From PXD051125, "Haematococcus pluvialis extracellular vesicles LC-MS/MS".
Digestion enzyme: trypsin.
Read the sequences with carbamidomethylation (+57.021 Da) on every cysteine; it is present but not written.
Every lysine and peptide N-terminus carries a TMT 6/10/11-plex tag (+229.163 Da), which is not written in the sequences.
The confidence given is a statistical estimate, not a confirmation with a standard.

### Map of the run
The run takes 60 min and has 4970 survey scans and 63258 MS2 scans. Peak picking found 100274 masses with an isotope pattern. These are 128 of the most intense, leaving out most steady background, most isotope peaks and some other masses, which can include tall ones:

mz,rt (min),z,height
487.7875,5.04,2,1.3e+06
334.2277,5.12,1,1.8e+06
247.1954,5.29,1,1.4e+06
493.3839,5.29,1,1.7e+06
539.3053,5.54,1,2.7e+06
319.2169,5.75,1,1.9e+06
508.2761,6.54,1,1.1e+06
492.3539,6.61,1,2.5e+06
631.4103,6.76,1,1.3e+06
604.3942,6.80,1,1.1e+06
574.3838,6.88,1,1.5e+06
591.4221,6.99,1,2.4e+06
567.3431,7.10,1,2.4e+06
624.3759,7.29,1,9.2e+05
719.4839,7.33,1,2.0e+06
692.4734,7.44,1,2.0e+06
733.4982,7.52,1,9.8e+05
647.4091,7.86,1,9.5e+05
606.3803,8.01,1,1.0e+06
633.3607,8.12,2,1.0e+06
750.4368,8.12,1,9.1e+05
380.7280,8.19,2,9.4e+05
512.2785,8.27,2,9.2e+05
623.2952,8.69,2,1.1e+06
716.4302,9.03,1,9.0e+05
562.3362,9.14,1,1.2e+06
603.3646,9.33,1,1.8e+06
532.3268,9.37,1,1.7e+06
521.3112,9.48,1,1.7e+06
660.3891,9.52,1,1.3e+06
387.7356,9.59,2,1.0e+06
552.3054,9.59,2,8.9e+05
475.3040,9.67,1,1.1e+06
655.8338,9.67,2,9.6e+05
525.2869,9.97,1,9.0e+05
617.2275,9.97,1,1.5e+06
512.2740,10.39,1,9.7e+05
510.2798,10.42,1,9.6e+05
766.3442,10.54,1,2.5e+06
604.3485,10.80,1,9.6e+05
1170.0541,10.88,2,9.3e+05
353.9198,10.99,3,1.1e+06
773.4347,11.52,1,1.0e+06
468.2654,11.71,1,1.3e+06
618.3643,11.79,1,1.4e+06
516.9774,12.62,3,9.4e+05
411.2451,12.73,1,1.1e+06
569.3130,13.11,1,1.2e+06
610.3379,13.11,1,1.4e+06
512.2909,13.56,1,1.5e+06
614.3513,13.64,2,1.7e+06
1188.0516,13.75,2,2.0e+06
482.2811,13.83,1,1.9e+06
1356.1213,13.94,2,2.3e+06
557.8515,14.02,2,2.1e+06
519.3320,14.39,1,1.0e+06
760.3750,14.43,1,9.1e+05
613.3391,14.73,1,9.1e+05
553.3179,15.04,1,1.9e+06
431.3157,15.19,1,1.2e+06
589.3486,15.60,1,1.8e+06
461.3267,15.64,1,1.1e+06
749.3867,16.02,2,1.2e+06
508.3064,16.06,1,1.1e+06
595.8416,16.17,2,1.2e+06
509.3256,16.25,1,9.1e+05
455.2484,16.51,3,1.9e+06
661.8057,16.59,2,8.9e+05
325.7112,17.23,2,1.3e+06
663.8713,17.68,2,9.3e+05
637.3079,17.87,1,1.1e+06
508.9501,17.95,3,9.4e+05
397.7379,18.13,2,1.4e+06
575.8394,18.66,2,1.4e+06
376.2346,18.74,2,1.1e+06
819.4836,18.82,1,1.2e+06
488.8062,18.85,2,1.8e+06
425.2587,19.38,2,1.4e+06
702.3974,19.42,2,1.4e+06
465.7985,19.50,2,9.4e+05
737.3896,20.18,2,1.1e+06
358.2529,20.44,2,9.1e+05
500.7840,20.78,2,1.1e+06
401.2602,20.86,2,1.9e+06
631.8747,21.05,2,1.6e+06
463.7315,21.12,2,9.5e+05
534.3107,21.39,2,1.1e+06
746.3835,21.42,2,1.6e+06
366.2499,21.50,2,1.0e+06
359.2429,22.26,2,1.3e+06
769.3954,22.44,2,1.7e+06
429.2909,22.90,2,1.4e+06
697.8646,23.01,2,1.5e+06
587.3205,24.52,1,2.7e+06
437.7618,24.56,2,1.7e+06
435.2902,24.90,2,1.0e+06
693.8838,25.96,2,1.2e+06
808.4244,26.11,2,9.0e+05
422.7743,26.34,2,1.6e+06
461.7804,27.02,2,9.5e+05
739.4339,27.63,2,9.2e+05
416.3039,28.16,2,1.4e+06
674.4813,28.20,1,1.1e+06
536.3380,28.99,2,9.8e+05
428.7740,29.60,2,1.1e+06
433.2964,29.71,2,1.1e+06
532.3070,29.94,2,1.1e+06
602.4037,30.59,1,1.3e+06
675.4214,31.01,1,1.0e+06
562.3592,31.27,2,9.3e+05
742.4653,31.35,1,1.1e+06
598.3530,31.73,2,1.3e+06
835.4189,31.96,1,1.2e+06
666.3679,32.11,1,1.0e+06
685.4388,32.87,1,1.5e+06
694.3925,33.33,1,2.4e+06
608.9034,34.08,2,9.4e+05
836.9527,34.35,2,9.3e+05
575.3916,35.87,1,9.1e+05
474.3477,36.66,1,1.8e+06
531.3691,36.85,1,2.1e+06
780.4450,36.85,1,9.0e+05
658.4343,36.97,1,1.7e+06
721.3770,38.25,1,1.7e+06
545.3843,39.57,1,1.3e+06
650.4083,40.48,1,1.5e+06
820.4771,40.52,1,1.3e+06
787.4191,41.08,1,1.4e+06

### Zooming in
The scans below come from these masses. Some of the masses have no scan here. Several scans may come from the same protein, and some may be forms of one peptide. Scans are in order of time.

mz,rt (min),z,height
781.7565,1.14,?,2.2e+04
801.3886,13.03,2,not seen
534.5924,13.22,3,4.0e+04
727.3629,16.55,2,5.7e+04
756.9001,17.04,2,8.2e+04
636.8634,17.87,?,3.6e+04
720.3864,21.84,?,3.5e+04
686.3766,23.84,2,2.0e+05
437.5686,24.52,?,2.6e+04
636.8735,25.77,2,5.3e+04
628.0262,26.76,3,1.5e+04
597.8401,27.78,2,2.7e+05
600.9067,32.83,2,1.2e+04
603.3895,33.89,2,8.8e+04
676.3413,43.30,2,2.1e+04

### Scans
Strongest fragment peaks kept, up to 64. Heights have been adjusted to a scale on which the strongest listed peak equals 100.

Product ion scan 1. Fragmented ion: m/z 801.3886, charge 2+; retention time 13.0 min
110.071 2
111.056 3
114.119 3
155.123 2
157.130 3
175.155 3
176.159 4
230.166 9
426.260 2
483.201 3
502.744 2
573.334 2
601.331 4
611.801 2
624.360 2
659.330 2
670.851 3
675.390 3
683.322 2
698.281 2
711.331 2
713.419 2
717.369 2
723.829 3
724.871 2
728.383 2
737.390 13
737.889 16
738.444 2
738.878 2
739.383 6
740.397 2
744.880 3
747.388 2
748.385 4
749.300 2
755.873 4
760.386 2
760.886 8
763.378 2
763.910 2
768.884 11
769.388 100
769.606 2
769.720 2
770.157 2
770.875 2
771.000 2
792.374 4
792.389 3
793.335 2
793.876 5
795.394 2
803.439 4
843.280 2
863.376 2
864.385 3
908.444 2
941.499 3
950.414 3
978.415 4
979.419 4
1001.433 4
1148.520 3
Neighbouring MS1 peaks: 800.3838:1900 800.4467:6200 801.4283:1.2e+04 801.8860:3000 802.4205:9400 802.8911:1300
Candidate: SHFM[+15.9949]DDM[+15.9949]TK (high)
Fragment matches: 110.071 [imm(H)] | 426.260 [a2] | 573.334 [a3] | 601.331 [b3] | 624.360 [y3] | 739.383 [y4] | 769.388 [parent-CH4SO++] | 792.389 [parent-H2O++] | 863.376 [b5] | 950.414 [a6] | 978.415 [b6] | 979.419 [b6 13C] | 1001.433 [y6] | 1148.520 [y7]

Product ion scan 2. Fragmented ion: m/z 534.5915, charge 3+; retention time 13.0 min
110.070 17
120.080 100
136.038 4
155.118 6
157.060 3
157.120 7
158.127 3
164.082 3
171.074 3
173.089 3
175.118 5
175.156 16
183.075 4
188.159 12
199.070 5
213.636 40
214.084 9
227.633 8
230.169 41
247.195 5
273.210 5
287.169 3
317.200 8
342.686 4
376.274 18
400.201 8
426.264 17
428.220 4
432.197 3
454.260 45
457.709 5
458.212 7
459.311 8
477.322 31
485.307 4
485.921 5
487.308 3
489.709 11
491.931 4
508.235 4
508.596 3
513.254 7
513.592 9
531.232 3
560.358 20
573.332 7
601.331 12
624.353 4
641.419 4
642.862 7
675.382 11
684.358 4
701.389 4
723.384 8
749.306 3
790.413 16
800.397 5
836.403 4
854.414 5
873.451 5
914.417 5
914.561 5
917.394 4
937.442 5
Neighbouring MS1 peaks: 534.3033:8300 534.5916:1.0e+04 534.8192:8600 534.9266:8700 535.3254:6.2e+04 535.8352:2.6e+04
Candidate: SHFM[+15.9949]DDM[+15.9949]TK (very high)
Fragment matches: 110.070 [imm(H)] | 120.080 [imm(F)] | 227.633 [b2++] | 230.169 [whole tag] | 317.200 [b1] | 376.274 [y1] | 426.264 [a2] | 432.197 [b5++] | 454.260 [b2] | 459.311 [y2-H2O] | 477.322 [y2] | 489.709 [b6++] | 560.358 [y3-CH4SO] | 573.332 [a3] | 601.331 [b3] | 624.353 [y3] | 675.382 [y4-CH4SO] | 684.358 [b4-CH4SO] | 790.413 [y5-CH4SO] | 836.403 [y5-H2O] | 854.414 [y5] | 914.417 [b6-CH4SO] | 937.442 [y6-CH4SO]

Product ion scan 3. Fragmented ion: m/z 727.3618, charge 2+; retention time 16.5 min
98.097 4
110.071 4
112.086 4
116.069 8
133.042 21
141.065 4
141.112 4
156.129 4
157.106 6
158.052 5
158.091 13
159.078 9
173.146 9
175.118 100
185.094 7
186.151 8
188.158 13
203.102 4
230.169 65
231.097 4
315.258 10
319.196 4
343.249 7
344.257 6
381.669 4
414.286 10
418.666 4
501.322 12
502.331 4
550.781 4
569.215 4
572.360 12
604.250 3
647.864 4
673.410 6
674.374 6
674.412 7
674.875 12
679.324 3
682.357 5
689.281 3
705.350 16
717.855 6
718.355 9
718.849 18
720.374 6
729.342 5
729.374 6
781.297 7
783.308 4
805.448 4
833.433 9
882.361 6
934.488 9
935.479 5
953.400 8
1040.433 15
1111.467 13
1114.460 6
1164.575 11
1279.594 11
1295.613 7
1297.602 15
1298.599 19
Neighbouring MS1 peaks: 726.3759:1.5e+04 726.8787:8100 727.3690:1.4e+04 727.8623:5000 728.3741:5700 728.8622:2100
Candidate: LASATCTTEDR (very high)
Fragment matches: 112.086 [imm(R-NH3)] | 133.042 [imm(C(cam))] | 141.065 [internal-AS-H2O] | 157.106 [y1-H2O] | 158.091 [y1-NH3] | 159.078 [internal-AS] | 175.118 [y1] | 203.102 [internal-TT] | 230.169 [whole tag] | 231.097 [internal-TE] | 315.258 [a1] | 343.249 [b1] | 414.286 [b2] | 501.322 [b3] | 572.360 [b4] | 604.250 [y5-NH3] | 673.410 [b5] | 718.355 [parent-H2O++] | 718.849 [parent-NH3++] | 805.448 [a6] | 833.433 [b6] | 882.361 [y7] | 934.488 [b7] | 953.400 [y8] | 1040.433 [y9] | 1111.467 [y10] | 1164.575 [b9] | 1279.594 [b10]

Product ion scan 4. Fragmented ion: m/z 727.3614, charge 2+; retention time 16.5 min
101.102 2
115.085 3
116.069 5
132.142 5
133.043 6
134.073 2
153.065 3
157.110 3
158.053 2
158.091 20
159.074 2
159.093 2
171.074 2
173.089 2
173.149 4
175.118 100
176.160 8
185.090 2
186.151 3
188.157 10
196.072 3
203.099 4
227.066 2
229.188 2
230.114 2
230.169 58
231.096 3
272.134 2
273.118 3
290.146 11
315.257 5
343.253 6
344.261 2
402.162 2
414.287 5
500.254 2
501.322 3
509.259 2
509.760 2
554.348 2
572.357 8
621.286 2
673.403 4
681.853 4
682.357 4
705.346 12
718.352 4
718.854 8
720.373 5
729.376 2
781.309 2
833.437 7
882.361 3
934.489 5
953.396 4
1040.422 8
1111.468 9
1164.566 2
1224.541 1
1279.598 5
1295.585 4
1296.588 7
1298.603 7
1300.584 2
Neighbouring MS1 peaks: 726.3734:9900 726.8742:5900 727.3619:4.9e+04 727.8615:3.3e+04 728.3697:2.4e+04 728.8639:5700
Same precursor as scan 3 and at about the same time. Shared peaks include that scan's b7, b9, b10, y1, y7, y8, y9 and y10.
Candidate: LASATCTTEDR (very high)
Fragment matches: 133.043 [imm(C(cam))] | 158.091 [y1-NH3] | 159.074 [internal-AS] | 159.093 [y1-NH3 13C] | 173.089 [internal-AT] | 175.118 [y1] | 230.114 [internal-ASA] | 230.169 [whole tag] | 231.096 [internal-TE] | 272.134 [y2-H2O] | 273.118 [y2-NH3] | 290.146 [y2] | 315.257 [a1] | 343.253 [b1] | 402.162 [y3-NH3] | 414.287 [b2] | 501.322 [b3] | 554.348 [b4-H2O] | 572.357 [b4] | 621.286 [y5] | 673.403 [b5] | 718.352 [parent-H2O++] | 718.854 [parent-NH3++] | 781.309 [y6] | 833.437 [b6] | 882.361 [y7] | 934.489 [b7] | 953.396 [y8] | 1040.422 [y9] | 1111.468 [y10] | 1164.566 [b9] | 1279.598 [b10]

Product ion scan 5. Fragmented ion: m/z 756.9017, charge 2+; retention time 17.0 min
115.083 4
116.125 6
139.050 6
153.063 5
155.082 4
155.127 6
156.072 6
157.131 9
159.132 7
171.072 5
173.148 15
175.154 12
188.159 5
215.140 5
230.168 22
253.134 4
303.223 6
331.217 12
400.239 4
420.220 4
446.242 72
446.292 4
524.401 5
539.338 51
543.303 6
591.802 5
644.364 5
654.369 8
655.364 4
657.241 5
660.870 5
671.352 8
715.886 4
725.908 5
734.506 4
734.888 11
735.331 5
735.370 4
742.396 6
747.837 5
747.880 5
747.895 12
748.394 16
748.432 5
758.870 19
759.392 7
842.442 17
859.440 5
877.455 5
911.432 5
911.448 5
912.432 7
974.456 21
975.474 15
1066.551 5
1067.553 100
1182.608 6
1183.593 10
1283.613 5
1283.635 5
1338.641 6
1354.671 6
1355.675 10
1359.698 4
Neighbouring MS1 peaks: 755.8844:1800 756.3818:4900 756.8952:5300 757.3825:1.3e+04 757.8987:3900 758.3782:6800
Candidate: TDPQSTDYK (high)
Fragment matches: 230.168 [whole tag] | 303.223 [a1] | 331.217 [b1] | 446.242 [b2] | 539.338 [y2] | 543.303 [b3] | 591.802 [y8++] | 654.369 [y3] | 671.352 [b4] | 747.895 [parent-H2O++] | 748.394 [parent-NH3++] | 842.442 [y5] | 859.440 [b6] | 974.456 [b7] | 1067.553 [y7]

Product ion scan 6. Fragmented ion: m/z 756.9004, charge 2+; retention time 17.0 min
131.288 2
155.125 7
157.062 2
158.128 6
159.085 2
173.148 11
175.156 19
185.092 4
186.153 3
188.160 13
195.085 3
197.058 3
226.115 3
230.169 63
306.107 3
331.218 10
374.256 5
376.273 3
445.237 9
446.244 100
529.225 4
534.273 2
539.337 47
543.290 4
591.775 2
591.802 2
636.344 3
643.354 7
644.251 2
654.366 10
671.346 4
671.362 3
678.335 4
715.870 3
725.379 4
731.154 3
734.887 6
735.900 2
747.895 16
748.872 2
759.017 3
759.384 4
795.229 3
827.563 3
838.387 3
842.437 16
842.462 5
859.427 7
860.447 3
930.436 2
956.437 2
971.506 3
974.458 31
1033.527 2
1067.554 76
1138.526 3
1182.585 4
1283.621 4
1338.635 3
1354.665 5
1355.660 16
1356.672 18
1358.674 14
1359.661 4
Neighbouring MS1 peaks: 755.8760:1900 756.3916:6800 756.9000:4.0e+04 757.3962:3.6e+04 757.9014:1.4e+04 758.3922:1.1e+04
Same precursor as scan 5 and at about the same time. The peaks in common include that scan's b4, b6, b7, y2, y3, y5, y7 and y8++.
Candidate: TDPQSTDYK (very high)
Fragment matches: 230.169 [whole tag] | 331.218 [b1] | 376.273 [y1] | 446.244 [b2] | 529.225 [internal-PQSTD] | 534.273 [y7++] | 539.337 [y2] | 543.290 [b3] | 591.802 [y8++] | 636.344 [y3-H2O] | 654.366 [y3] | 671.362 [b4] | 747.895 [parent-H2O++] | 842.437 [y5] | 859.427 [b6] | 956.437 [b7-H2O] | 974.458 [b7] | 1067.554 [y7] | 1182.585 [y8]

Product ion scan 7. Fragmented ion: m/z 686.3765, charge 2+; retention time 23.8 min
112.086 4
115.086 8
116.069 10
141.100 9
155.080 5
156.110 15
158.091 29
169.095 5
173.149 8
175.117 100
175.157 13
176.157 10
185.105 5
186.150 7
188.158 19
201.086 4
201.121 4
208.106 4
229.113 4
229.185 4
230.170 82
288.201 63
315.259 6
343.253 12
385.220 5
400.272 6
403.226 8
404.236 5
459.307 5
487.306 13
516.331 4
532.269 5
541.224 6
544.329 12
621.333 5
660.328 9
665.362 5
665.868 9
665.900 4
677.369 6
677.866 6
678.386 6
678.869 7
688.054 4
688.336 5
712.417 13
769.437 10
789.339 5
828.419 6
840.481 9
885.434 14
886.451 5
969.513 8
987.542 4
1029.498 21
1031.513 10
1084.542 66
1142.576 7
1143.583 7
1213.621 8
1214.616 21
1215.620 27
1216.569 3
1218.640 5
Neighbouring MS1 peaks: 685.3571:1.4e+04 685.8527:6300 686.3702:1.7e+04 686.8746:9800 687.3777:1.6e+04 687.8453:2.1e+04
Candidate: LGSGPAGAEDIR (very high)
Fragment matches: 112.086 [imm(R-NH3)] | 141.100 [internal-PA-CO] | 155.080 [internal-GP] | 158.091 [y1-NH3] | 169.095 [internal-PA] | 175.117 [y1] | 201.086 [internal-AE] | 230.170 [whole tag] | 288.201 [y2] | 315.259 [a1] | 343.253 [b1] | 385.220 [y3-H2O] | 400.272 [b2] | 403.226 [y3] | 459.307 [a3] | 487.306 [b3] | 516.331 [a4] | 532.269 [y4] | 541.224 [internal-PAGAED] | 544.329 [b4] | 660.328 [y6] | 677.369 [parent-H2O++] | 677.866 [parent-NH3++] | 712.417 [b6] | 769.437 [b7] | 828.419 [y8] | 840.481 [b8] | 885.434 [y9] | 969.513 [b9] | 1029.498 [y11] | 1084.542 [b10]

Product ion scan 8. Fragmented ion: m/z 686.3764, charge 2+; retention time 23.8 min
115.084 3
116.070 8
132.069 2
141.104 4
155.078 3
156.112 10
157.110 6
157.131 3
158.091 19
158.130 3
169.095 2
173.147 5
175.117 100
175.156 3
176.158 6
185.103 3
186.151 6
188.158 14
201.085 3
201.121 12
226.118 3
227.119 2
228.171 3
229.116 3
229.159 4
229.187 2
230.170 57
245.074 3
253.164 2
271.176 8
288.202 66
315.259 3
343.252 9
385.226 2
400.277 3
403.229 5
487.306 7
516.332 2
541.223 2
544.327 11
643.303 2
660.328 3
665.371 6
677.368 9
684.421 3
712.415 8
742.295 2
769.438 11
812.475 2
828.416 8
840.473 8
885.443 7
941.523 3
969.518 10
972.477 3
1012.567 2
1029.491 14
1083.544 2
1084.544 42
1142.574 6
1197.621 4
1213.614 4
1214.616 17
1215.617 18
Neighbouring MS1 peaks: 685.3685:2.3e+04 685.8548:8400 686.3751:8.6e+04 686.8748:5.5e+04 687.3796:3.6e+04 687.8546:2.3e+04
Same precursor as scan 7 and at about the same time. Recurring here: that scan's b10, y1, y2, y3, y6, y8, y9 and y11.
Candidate: LGSGPAGAEDIR (very high)
Fragment matches: 157.110 [y1-H2O] | 158.091 [y1-NH3] | 169.095 [internal-PA] | 175.117 [y1] | 201.085 [internal-AE] | 201.121 [internal-DI-CO] | 226.118 [internal-GPA] | 229.116 [internal-DI] | 230.170 [whole tag] | 245.074 [internal-ED] | 271.176 [y2-NH3] | 288.202 [y2] | 315.259 [a1] | 343.252 [b1] | 400.277 [b2] | 403.229 [y3] | 487.306 [b3] | 516.332 [a4] | 541.223 [internal-PAGAED] | 544.327 [b4] | 643.303 [y6-NH3] | 660.328 [y6] | 677.368 [parent-H2O++] | 684.421 [a6] | 712.415 [b6] | 769.438 [b7] | 812.475 [a8] | 828.416 [y8] | 840.473 [b8] | 885.443 [y9] | 941.523 [a9] | 969.518 [b9] | 972.477 [y10] | 1029.491 [y11] | 1084.544 [b10] | 1197.621 [b11]

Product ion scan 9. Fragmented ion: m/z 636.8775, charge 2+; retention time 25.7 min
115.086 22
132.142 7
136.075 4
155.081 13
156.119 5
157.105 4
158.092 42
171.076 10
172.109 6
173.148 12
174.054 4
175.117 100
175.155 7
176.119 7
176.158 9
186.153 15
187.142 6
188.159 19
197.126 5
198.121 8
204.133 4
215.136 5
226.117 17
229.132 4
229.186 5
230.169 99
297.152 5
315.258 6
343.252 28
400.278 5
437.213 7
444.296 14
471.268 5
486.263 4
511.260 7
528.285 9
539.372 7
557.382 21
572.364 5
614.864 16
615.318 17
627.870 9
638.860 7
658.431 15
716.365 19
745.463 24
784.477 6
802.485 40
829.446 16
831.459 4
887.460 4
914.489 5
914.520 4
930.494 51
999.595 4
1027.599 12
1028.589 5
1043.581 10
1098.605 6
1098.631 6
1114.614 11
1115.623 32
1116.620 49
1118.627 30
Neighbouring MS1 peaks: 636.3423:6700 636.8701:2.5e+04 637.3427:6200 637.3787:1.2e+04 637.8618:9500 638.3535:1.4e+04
Candidate: ITLTSGPQAR (very high)
Fragment matches: 155.081 [internal-GP] | 158.092 [y1-NH3] | 175.117 [y1] | 176.119 [y1 13C] | 187.142 [internal-TL-CO] | 197.126 [internal-TL-H2O] | 198.121 [internal-PQ-CO] | 215.136 [internal-TL] | 226.117 [internal-PQ] | 229.132 [y2-NH3] | 230.169 [whole tag] | 297.152 [internal-PQA] | 315.258 [a1] | 343.252 [b1] | 444.296 [b2] | 471.268 [y4] | 511.260 [y5-NH3] | 528.285 [y5] | 539.372 [b3-H2O] | 557.382 [b3] | 615.318 [y6] | 627.870 [parent-H2O++] | 658.431 [b4] | 716.365 [y7] | 745.463 [b5] | 784.477 [b6-H2O] | 802.485 [b6] | 829.446 [y8] | 930.494 [y9] | 999.595 [a8] | 1027.599 [b8] | 1098.631 [b9]

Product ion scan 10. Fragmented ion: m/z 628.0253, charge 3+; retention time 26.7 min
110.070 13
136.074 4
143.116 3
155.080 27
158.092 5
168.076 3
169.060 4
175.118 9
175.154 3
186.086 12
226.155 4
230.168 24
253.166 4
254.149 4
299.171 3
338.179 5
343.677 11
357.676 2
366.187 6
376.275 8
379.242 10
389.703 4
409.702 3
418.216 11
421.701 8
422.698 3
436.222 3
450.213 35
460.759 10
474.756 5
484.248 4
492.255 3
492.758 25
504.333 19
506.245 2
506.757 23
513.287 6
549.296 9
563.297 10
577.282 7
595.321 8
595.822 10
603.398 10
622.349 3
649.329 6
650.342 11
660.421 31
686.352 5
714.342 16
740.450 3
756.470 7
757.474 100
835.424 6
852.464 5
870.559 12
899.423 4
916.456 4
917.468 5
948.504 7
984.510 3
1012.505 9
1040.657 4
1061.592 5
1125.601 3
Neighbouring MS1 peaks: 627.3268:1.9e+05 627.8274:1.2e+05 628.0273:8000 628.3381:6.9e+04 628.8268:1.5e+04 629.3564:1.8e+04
Candidate: EM[+15.9949]AHQGLLPGVQK (very high)
Fragment matches: 110.070 [imm(H)] | 155.080 [internal-PG] | 158.092 [internal-QG-CO] | 186.086 [internal-QG] | 230.168 [whole tag] | 254.149 [internal-PGV] | 299.171 [internal-QGL] | 357.676 [b4++] | 376.275 [y1] | 379.242 [y5++] | 421.701 [b5++] | 450.213 [b6++] | 504.333 [y2] | 506.245 [b2] | 506.757 [b7++] | 513.287 [b3-CH4SO] | 549.296 [a3] | 563.297 [b8++] | 577.282 [b3] | 603.398 [y3] | 622.349 [parent-NH3+++] | 650.342 [b4-CH4SO] | 660.421 [y4] | 686.352 [a4] | 714.342 [b4] | 740.450 [y5-NH3] | 757.474 [y5] | 835.424 [b6-CH4SO] | 870.559 [y6] | 899.423 [b6] | 948.504 [b7-CH4SO] | 984.510 [a7] | 1012.505 [b7] | 1040.657 [y8] | 1061.592 [b8-CH4SO] | 1125.601 [b8]

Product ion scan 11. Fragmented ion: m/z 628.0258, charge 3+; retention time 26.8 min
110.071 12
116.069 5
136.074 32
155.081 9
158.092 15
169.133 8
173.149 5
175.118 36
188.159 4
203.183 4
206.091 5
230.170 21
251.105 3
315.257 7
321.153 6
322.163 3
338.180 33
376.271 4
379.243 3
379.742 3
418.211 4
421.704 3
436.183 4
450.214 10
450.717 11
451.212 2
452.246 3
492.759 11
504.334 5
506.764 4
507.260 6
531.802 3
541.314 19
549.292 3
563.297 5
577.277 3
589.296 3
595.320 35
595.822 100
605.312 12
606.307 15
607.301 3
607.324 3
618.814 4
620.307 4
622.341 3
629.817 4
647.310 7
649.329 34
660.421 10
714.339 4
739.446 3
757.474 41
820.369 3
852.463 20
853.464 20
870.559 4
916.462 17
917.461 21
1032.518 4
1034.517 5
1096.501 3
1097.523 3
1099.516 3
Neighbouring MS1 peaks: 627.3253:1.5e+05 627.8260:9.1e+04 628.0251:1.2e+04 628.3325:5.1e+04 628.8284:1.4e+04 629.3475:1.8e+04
Same precursor as scan 10 and at about the same time. Recurring here: that scan's b7++, b8++, y1, y2, y4, y5, y5++ and y6.
Candidate: EM[+15.9949]AHQGLLPGVQK (very high)
Fragment matches: 110.071 [imm(H)] | 230.170 [whole tag] | 376.271 [y1] | 379.243 [y5++] | 421.704 [b5++] | 450.214 [b6++] | 504.334 [y2] | 506.764 [b7++] | 549.292 [a3] | 563.297 [b8++] | 577.277 [b3] | 622.341 [parent-NH3+++] | 660.421 [y4] | 714.339 [b4] | 757.474 [y5] | 870.559 [y6]

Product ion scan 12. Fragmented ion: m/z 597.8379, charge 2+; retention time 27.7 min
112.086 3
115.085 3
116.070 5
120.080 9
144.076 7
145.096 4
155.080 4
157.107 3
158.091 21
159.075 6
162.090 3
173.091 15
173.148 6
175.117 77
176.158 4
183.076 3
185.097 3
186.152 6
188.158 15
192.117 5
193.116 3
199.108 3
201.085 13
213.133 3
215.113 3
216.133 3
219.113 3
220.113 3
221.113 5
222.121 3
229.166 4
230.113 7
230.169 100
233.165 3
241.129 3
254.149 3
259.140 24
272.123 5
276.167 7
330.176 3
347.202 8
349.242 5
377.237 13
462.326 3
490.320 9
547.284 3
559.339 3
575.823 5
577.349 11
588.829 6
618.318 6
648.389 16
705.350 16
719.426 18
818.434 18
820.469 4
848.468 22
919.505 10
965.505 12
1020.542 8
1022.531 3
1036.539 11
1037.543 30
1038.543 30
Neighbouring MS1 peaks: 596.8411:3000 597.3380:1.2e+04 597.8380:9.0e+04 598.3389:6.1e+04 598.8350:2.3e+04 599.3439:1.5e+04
Candidate: FISAAEATR (very high)
Fragment matches: 112.086 [imm(R-NH3)] | 120.080 [imm(F)] | 145.096 [internal-AT-CO] | 155.080 [internal-AT-H2O] | 157.107 [y1-H2O] | 158.091 [y1-NH3] | 159.075 [internal-SA] | 173.091 [internal-AT] | 175.117 [y1] | 183.076 [internal-AE-H2O] | 201.085 [internal-AE] | 230.113 [y4-NH3++] | 230.169 [whole tag] | 259.140 [y2-NH3] | 272.123 [internal-AAE] | 276.167 [y2] | 330.176 [y3-NH3] | 347.202 [y3] | 349.242 [a1] | 377.237 [b1] | 462.326 [a2] | 490.320 [b2] | 547.284 [y5] | 559.339 [b3-H2O] | 577.349 [b3] | 588.829 [parent-H2O++] | 618.318 [y6] | 648.389 [b4] | 705.350 [y7] | 719.426 [b5] | 818.434 [y8] | 820.469 [a6] | 848.468 [b6] | 919.505 [b7]

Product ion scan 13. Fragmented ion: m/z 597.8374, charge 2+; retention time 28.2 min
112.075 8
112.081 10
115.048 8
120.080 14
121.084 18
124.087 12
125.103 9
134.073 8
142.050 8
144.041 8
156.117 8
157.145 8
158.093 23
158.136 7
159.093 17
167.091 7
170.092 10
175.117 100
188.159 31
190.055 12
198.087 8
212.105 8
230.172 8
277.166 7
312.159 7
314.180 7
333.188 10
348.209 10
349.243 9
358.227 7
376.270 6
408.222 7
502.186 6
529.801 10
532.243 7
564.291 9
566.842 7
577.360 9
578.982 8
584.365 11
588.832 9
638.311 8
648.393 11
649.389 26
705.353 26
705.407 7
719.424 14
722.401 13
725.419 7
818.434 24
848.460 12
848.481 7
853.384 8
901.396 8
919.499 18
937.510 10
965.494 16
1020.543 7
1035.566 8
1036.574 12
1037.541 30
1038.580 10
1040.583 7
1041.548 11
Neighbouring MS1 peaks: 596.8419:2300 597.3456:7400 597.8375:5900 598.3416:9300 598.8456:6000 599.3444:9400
Same precursor as scan 12. Recurring here: scan 12's b3, b4, b5, b6, b7, y1, y7 and y8.
Candidate: FISAAEATR (very high)
Fragment matches: 120.080 [imm(F)] | 158.093 [y1-NH3] | 175.117 [y1] | 349.243 [a1] | 577.360 [b3] | 588.832 [parent-H2O++] | 648.393 [b4] | 705.353 [y7] | 719.424 [b5] | 818.434 [y8] | 848.481 [b6] | 919.499 [b7] | 1020.543 [b8]

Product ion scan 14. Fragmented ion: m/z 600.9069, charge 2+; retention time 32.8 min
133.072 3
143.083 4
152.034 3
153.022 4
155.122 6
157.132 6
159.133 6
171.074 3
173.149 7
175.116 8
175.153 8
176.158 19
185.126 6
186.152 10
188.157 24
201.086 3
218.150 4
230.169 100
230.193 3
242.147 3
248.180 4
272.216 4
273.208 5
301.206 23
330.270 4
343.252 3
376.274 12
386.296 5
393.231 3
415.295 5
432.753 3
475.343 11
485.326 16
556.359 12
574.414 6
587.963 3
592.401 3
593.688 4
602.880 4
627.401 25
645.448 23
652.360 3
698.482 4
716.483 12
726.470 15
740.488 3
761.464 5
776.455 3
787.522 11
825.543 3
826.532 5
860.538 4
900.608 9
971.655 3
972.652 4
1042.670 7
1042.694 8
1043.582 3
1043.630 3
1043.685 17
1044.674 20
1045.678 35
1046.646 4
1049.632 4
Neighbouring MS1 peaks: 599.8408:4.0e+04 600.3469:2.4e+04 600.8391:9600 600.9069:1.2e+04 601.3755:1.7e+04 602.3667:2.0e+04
Candidate: ALAAAVVK (high)
Fragment matches: 230.169 [whole tag] | 273.208 [a1] | 301.206 [b1] | 376.274 [y1] | 386.296 [a2] | 475.343 [y2] | 485.326 [b3] | 556.359 [b4] | 574.414 [y3] | 592.401 [parent-NH3++] | 627.401 [b5] | 645.448 [y4] | 716.483 [y5] | 726.470 [b6] | 787.522 [y6] | 825.543 [b7] | 900.608 [y7]

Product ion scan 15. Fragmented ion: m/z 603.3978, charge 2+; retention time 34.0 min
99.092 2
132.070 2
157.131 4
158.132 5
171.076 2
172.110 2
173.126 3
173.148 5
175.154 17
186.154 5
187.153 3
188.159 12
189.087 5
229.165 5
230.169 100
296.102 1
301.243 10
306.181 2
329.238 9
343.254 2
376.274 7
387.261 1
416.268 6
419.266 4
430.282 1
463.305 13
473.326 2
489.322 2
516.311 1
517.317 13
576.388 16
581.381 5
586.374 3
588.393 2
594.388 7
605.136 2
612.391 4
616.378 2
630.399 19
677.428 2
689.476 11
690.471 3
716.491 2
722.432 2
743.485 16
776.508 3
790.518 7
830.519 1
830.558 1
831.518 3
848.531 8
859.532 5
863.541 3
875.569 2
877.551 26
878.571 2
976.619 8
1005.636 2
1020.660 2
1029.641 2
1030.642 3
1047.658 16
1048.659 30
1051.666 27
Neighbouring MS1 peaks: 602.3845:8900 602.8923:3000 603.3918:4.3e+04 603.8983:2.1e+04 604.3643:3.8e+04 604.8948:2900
Candidate: TVSILSK (very high)
Fragment matches: 230.169 [whole tag] | 376.274 [y1] | 430.282 [b2] | 463.305 [y2] | 489.322 [a3] | 517.317 [b3] | 576.388 [y3] | 594.388 [parent-H2O++] | 612.391 [b4-H2O] | 630.399 [b4] | 689.476 [y4] | 743.485 [b5] | 776.508 [y5] | 830.519 [b6] | 875.569 [y6]

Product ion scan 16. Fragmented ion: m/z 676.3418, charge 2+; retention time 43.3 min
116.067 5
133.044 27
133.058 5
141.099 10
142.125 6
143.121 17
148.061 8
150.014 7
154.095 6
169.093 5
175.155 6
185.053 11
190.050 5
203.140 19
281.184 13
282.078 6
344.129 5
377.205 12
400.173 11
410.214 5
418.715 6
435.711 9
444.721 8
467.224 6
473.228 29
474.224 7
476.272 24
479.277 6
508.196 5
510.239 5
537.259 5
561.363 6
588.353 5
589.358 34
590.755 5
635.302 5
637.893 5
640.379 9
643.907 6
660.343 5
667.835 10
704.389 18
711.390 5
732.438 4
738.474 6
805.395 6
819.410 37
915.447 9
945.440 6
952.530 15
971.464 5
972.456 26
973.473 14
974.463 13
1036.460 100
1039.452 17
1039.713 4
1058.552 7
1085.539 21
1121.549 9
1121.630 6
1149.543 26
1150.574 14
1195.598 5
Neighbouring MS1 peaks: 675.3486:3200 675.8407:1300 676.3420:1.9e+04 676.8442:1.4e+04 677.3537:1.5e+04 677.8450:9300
Candidate: M[+15.9949]VIDDCGLLA (very high)
Fragment matches: 133.044 [imm(C(cam))] | 203.140 [y2] | 377.205 [b1] | 476.272 [b2] | 561.363 [a3] | 589.358 [b3] | 667.835 [parent-NH3++] | 704.389 [b4] | 819.410 [b5] | 915.447 [b6-CH4SO] | 1036.460 [b7] | 1121.549 [a8] | 1149.543 [b8]

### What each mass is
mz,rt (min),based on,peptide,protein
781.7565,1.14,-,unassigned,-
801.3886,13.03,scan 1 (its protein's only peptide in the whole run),SHFM[+15.9949]DDM[+15.9949]TK,Uncharacterized protein (A0A6A0AH26) (rests on one peptide)
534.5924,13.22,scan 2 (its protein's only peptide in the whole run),SHFM[+15.9949]DDM[+15.9949]TK,Uncharacterized protein (A0A6A0AH26) (rests on one peptide)
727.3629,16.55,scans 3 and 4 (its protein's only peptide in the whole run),LASATCTTEDR,HEAT repeat-containing protein 5B (A0A699ZLN4) (rests on one peptide)
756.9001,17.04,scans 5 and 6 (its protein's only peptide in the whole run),TDPQSTDYK,Splicing factor YJU2 (A0A699ZFV2) (rests on one peptide)
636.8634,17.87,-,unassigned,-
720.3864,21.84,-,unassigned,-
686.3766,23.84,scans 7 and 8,LGSGPAGAEDIR,cGMP-dependent protein kinase (A0A699Z464)
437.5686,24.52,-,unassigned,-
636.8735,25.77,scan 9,ITLTSGPQAR,Uncharacterized protein (A0A699ZCE4)
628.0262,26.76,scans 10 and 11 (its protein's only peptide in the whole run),EM[+15.9949]AHQGLLPGVQK,rps14 (rests on one peptide)
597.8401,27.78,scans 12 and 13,FISAAEATR,Uncharacterized protein (A0A699ZCE4)
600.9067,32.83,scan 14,ALAAAVVK,Uncharacterized protein (A0A699YTG8)
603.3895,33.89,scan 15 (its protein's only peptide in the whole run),TVSILSK,RNA polymerase alpha protein (A0A2K9YRJ7) (rests on one peptide)
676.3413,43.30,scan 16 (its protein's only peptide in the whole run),M[+15.9949]VIDDCGLLA,Peptidyl-prolyl cis-trans isomerase (A0A699ZG63) (rests on one peptide)

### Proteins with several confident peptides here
- Scans 9, 12 and 13: 2 peptides of Uncharacterized protein (HaLaN_15997, A0A699ZCE4, Haematococcus lacustris). These scans cover residues 3-12 and 64-72 of its 103 residues.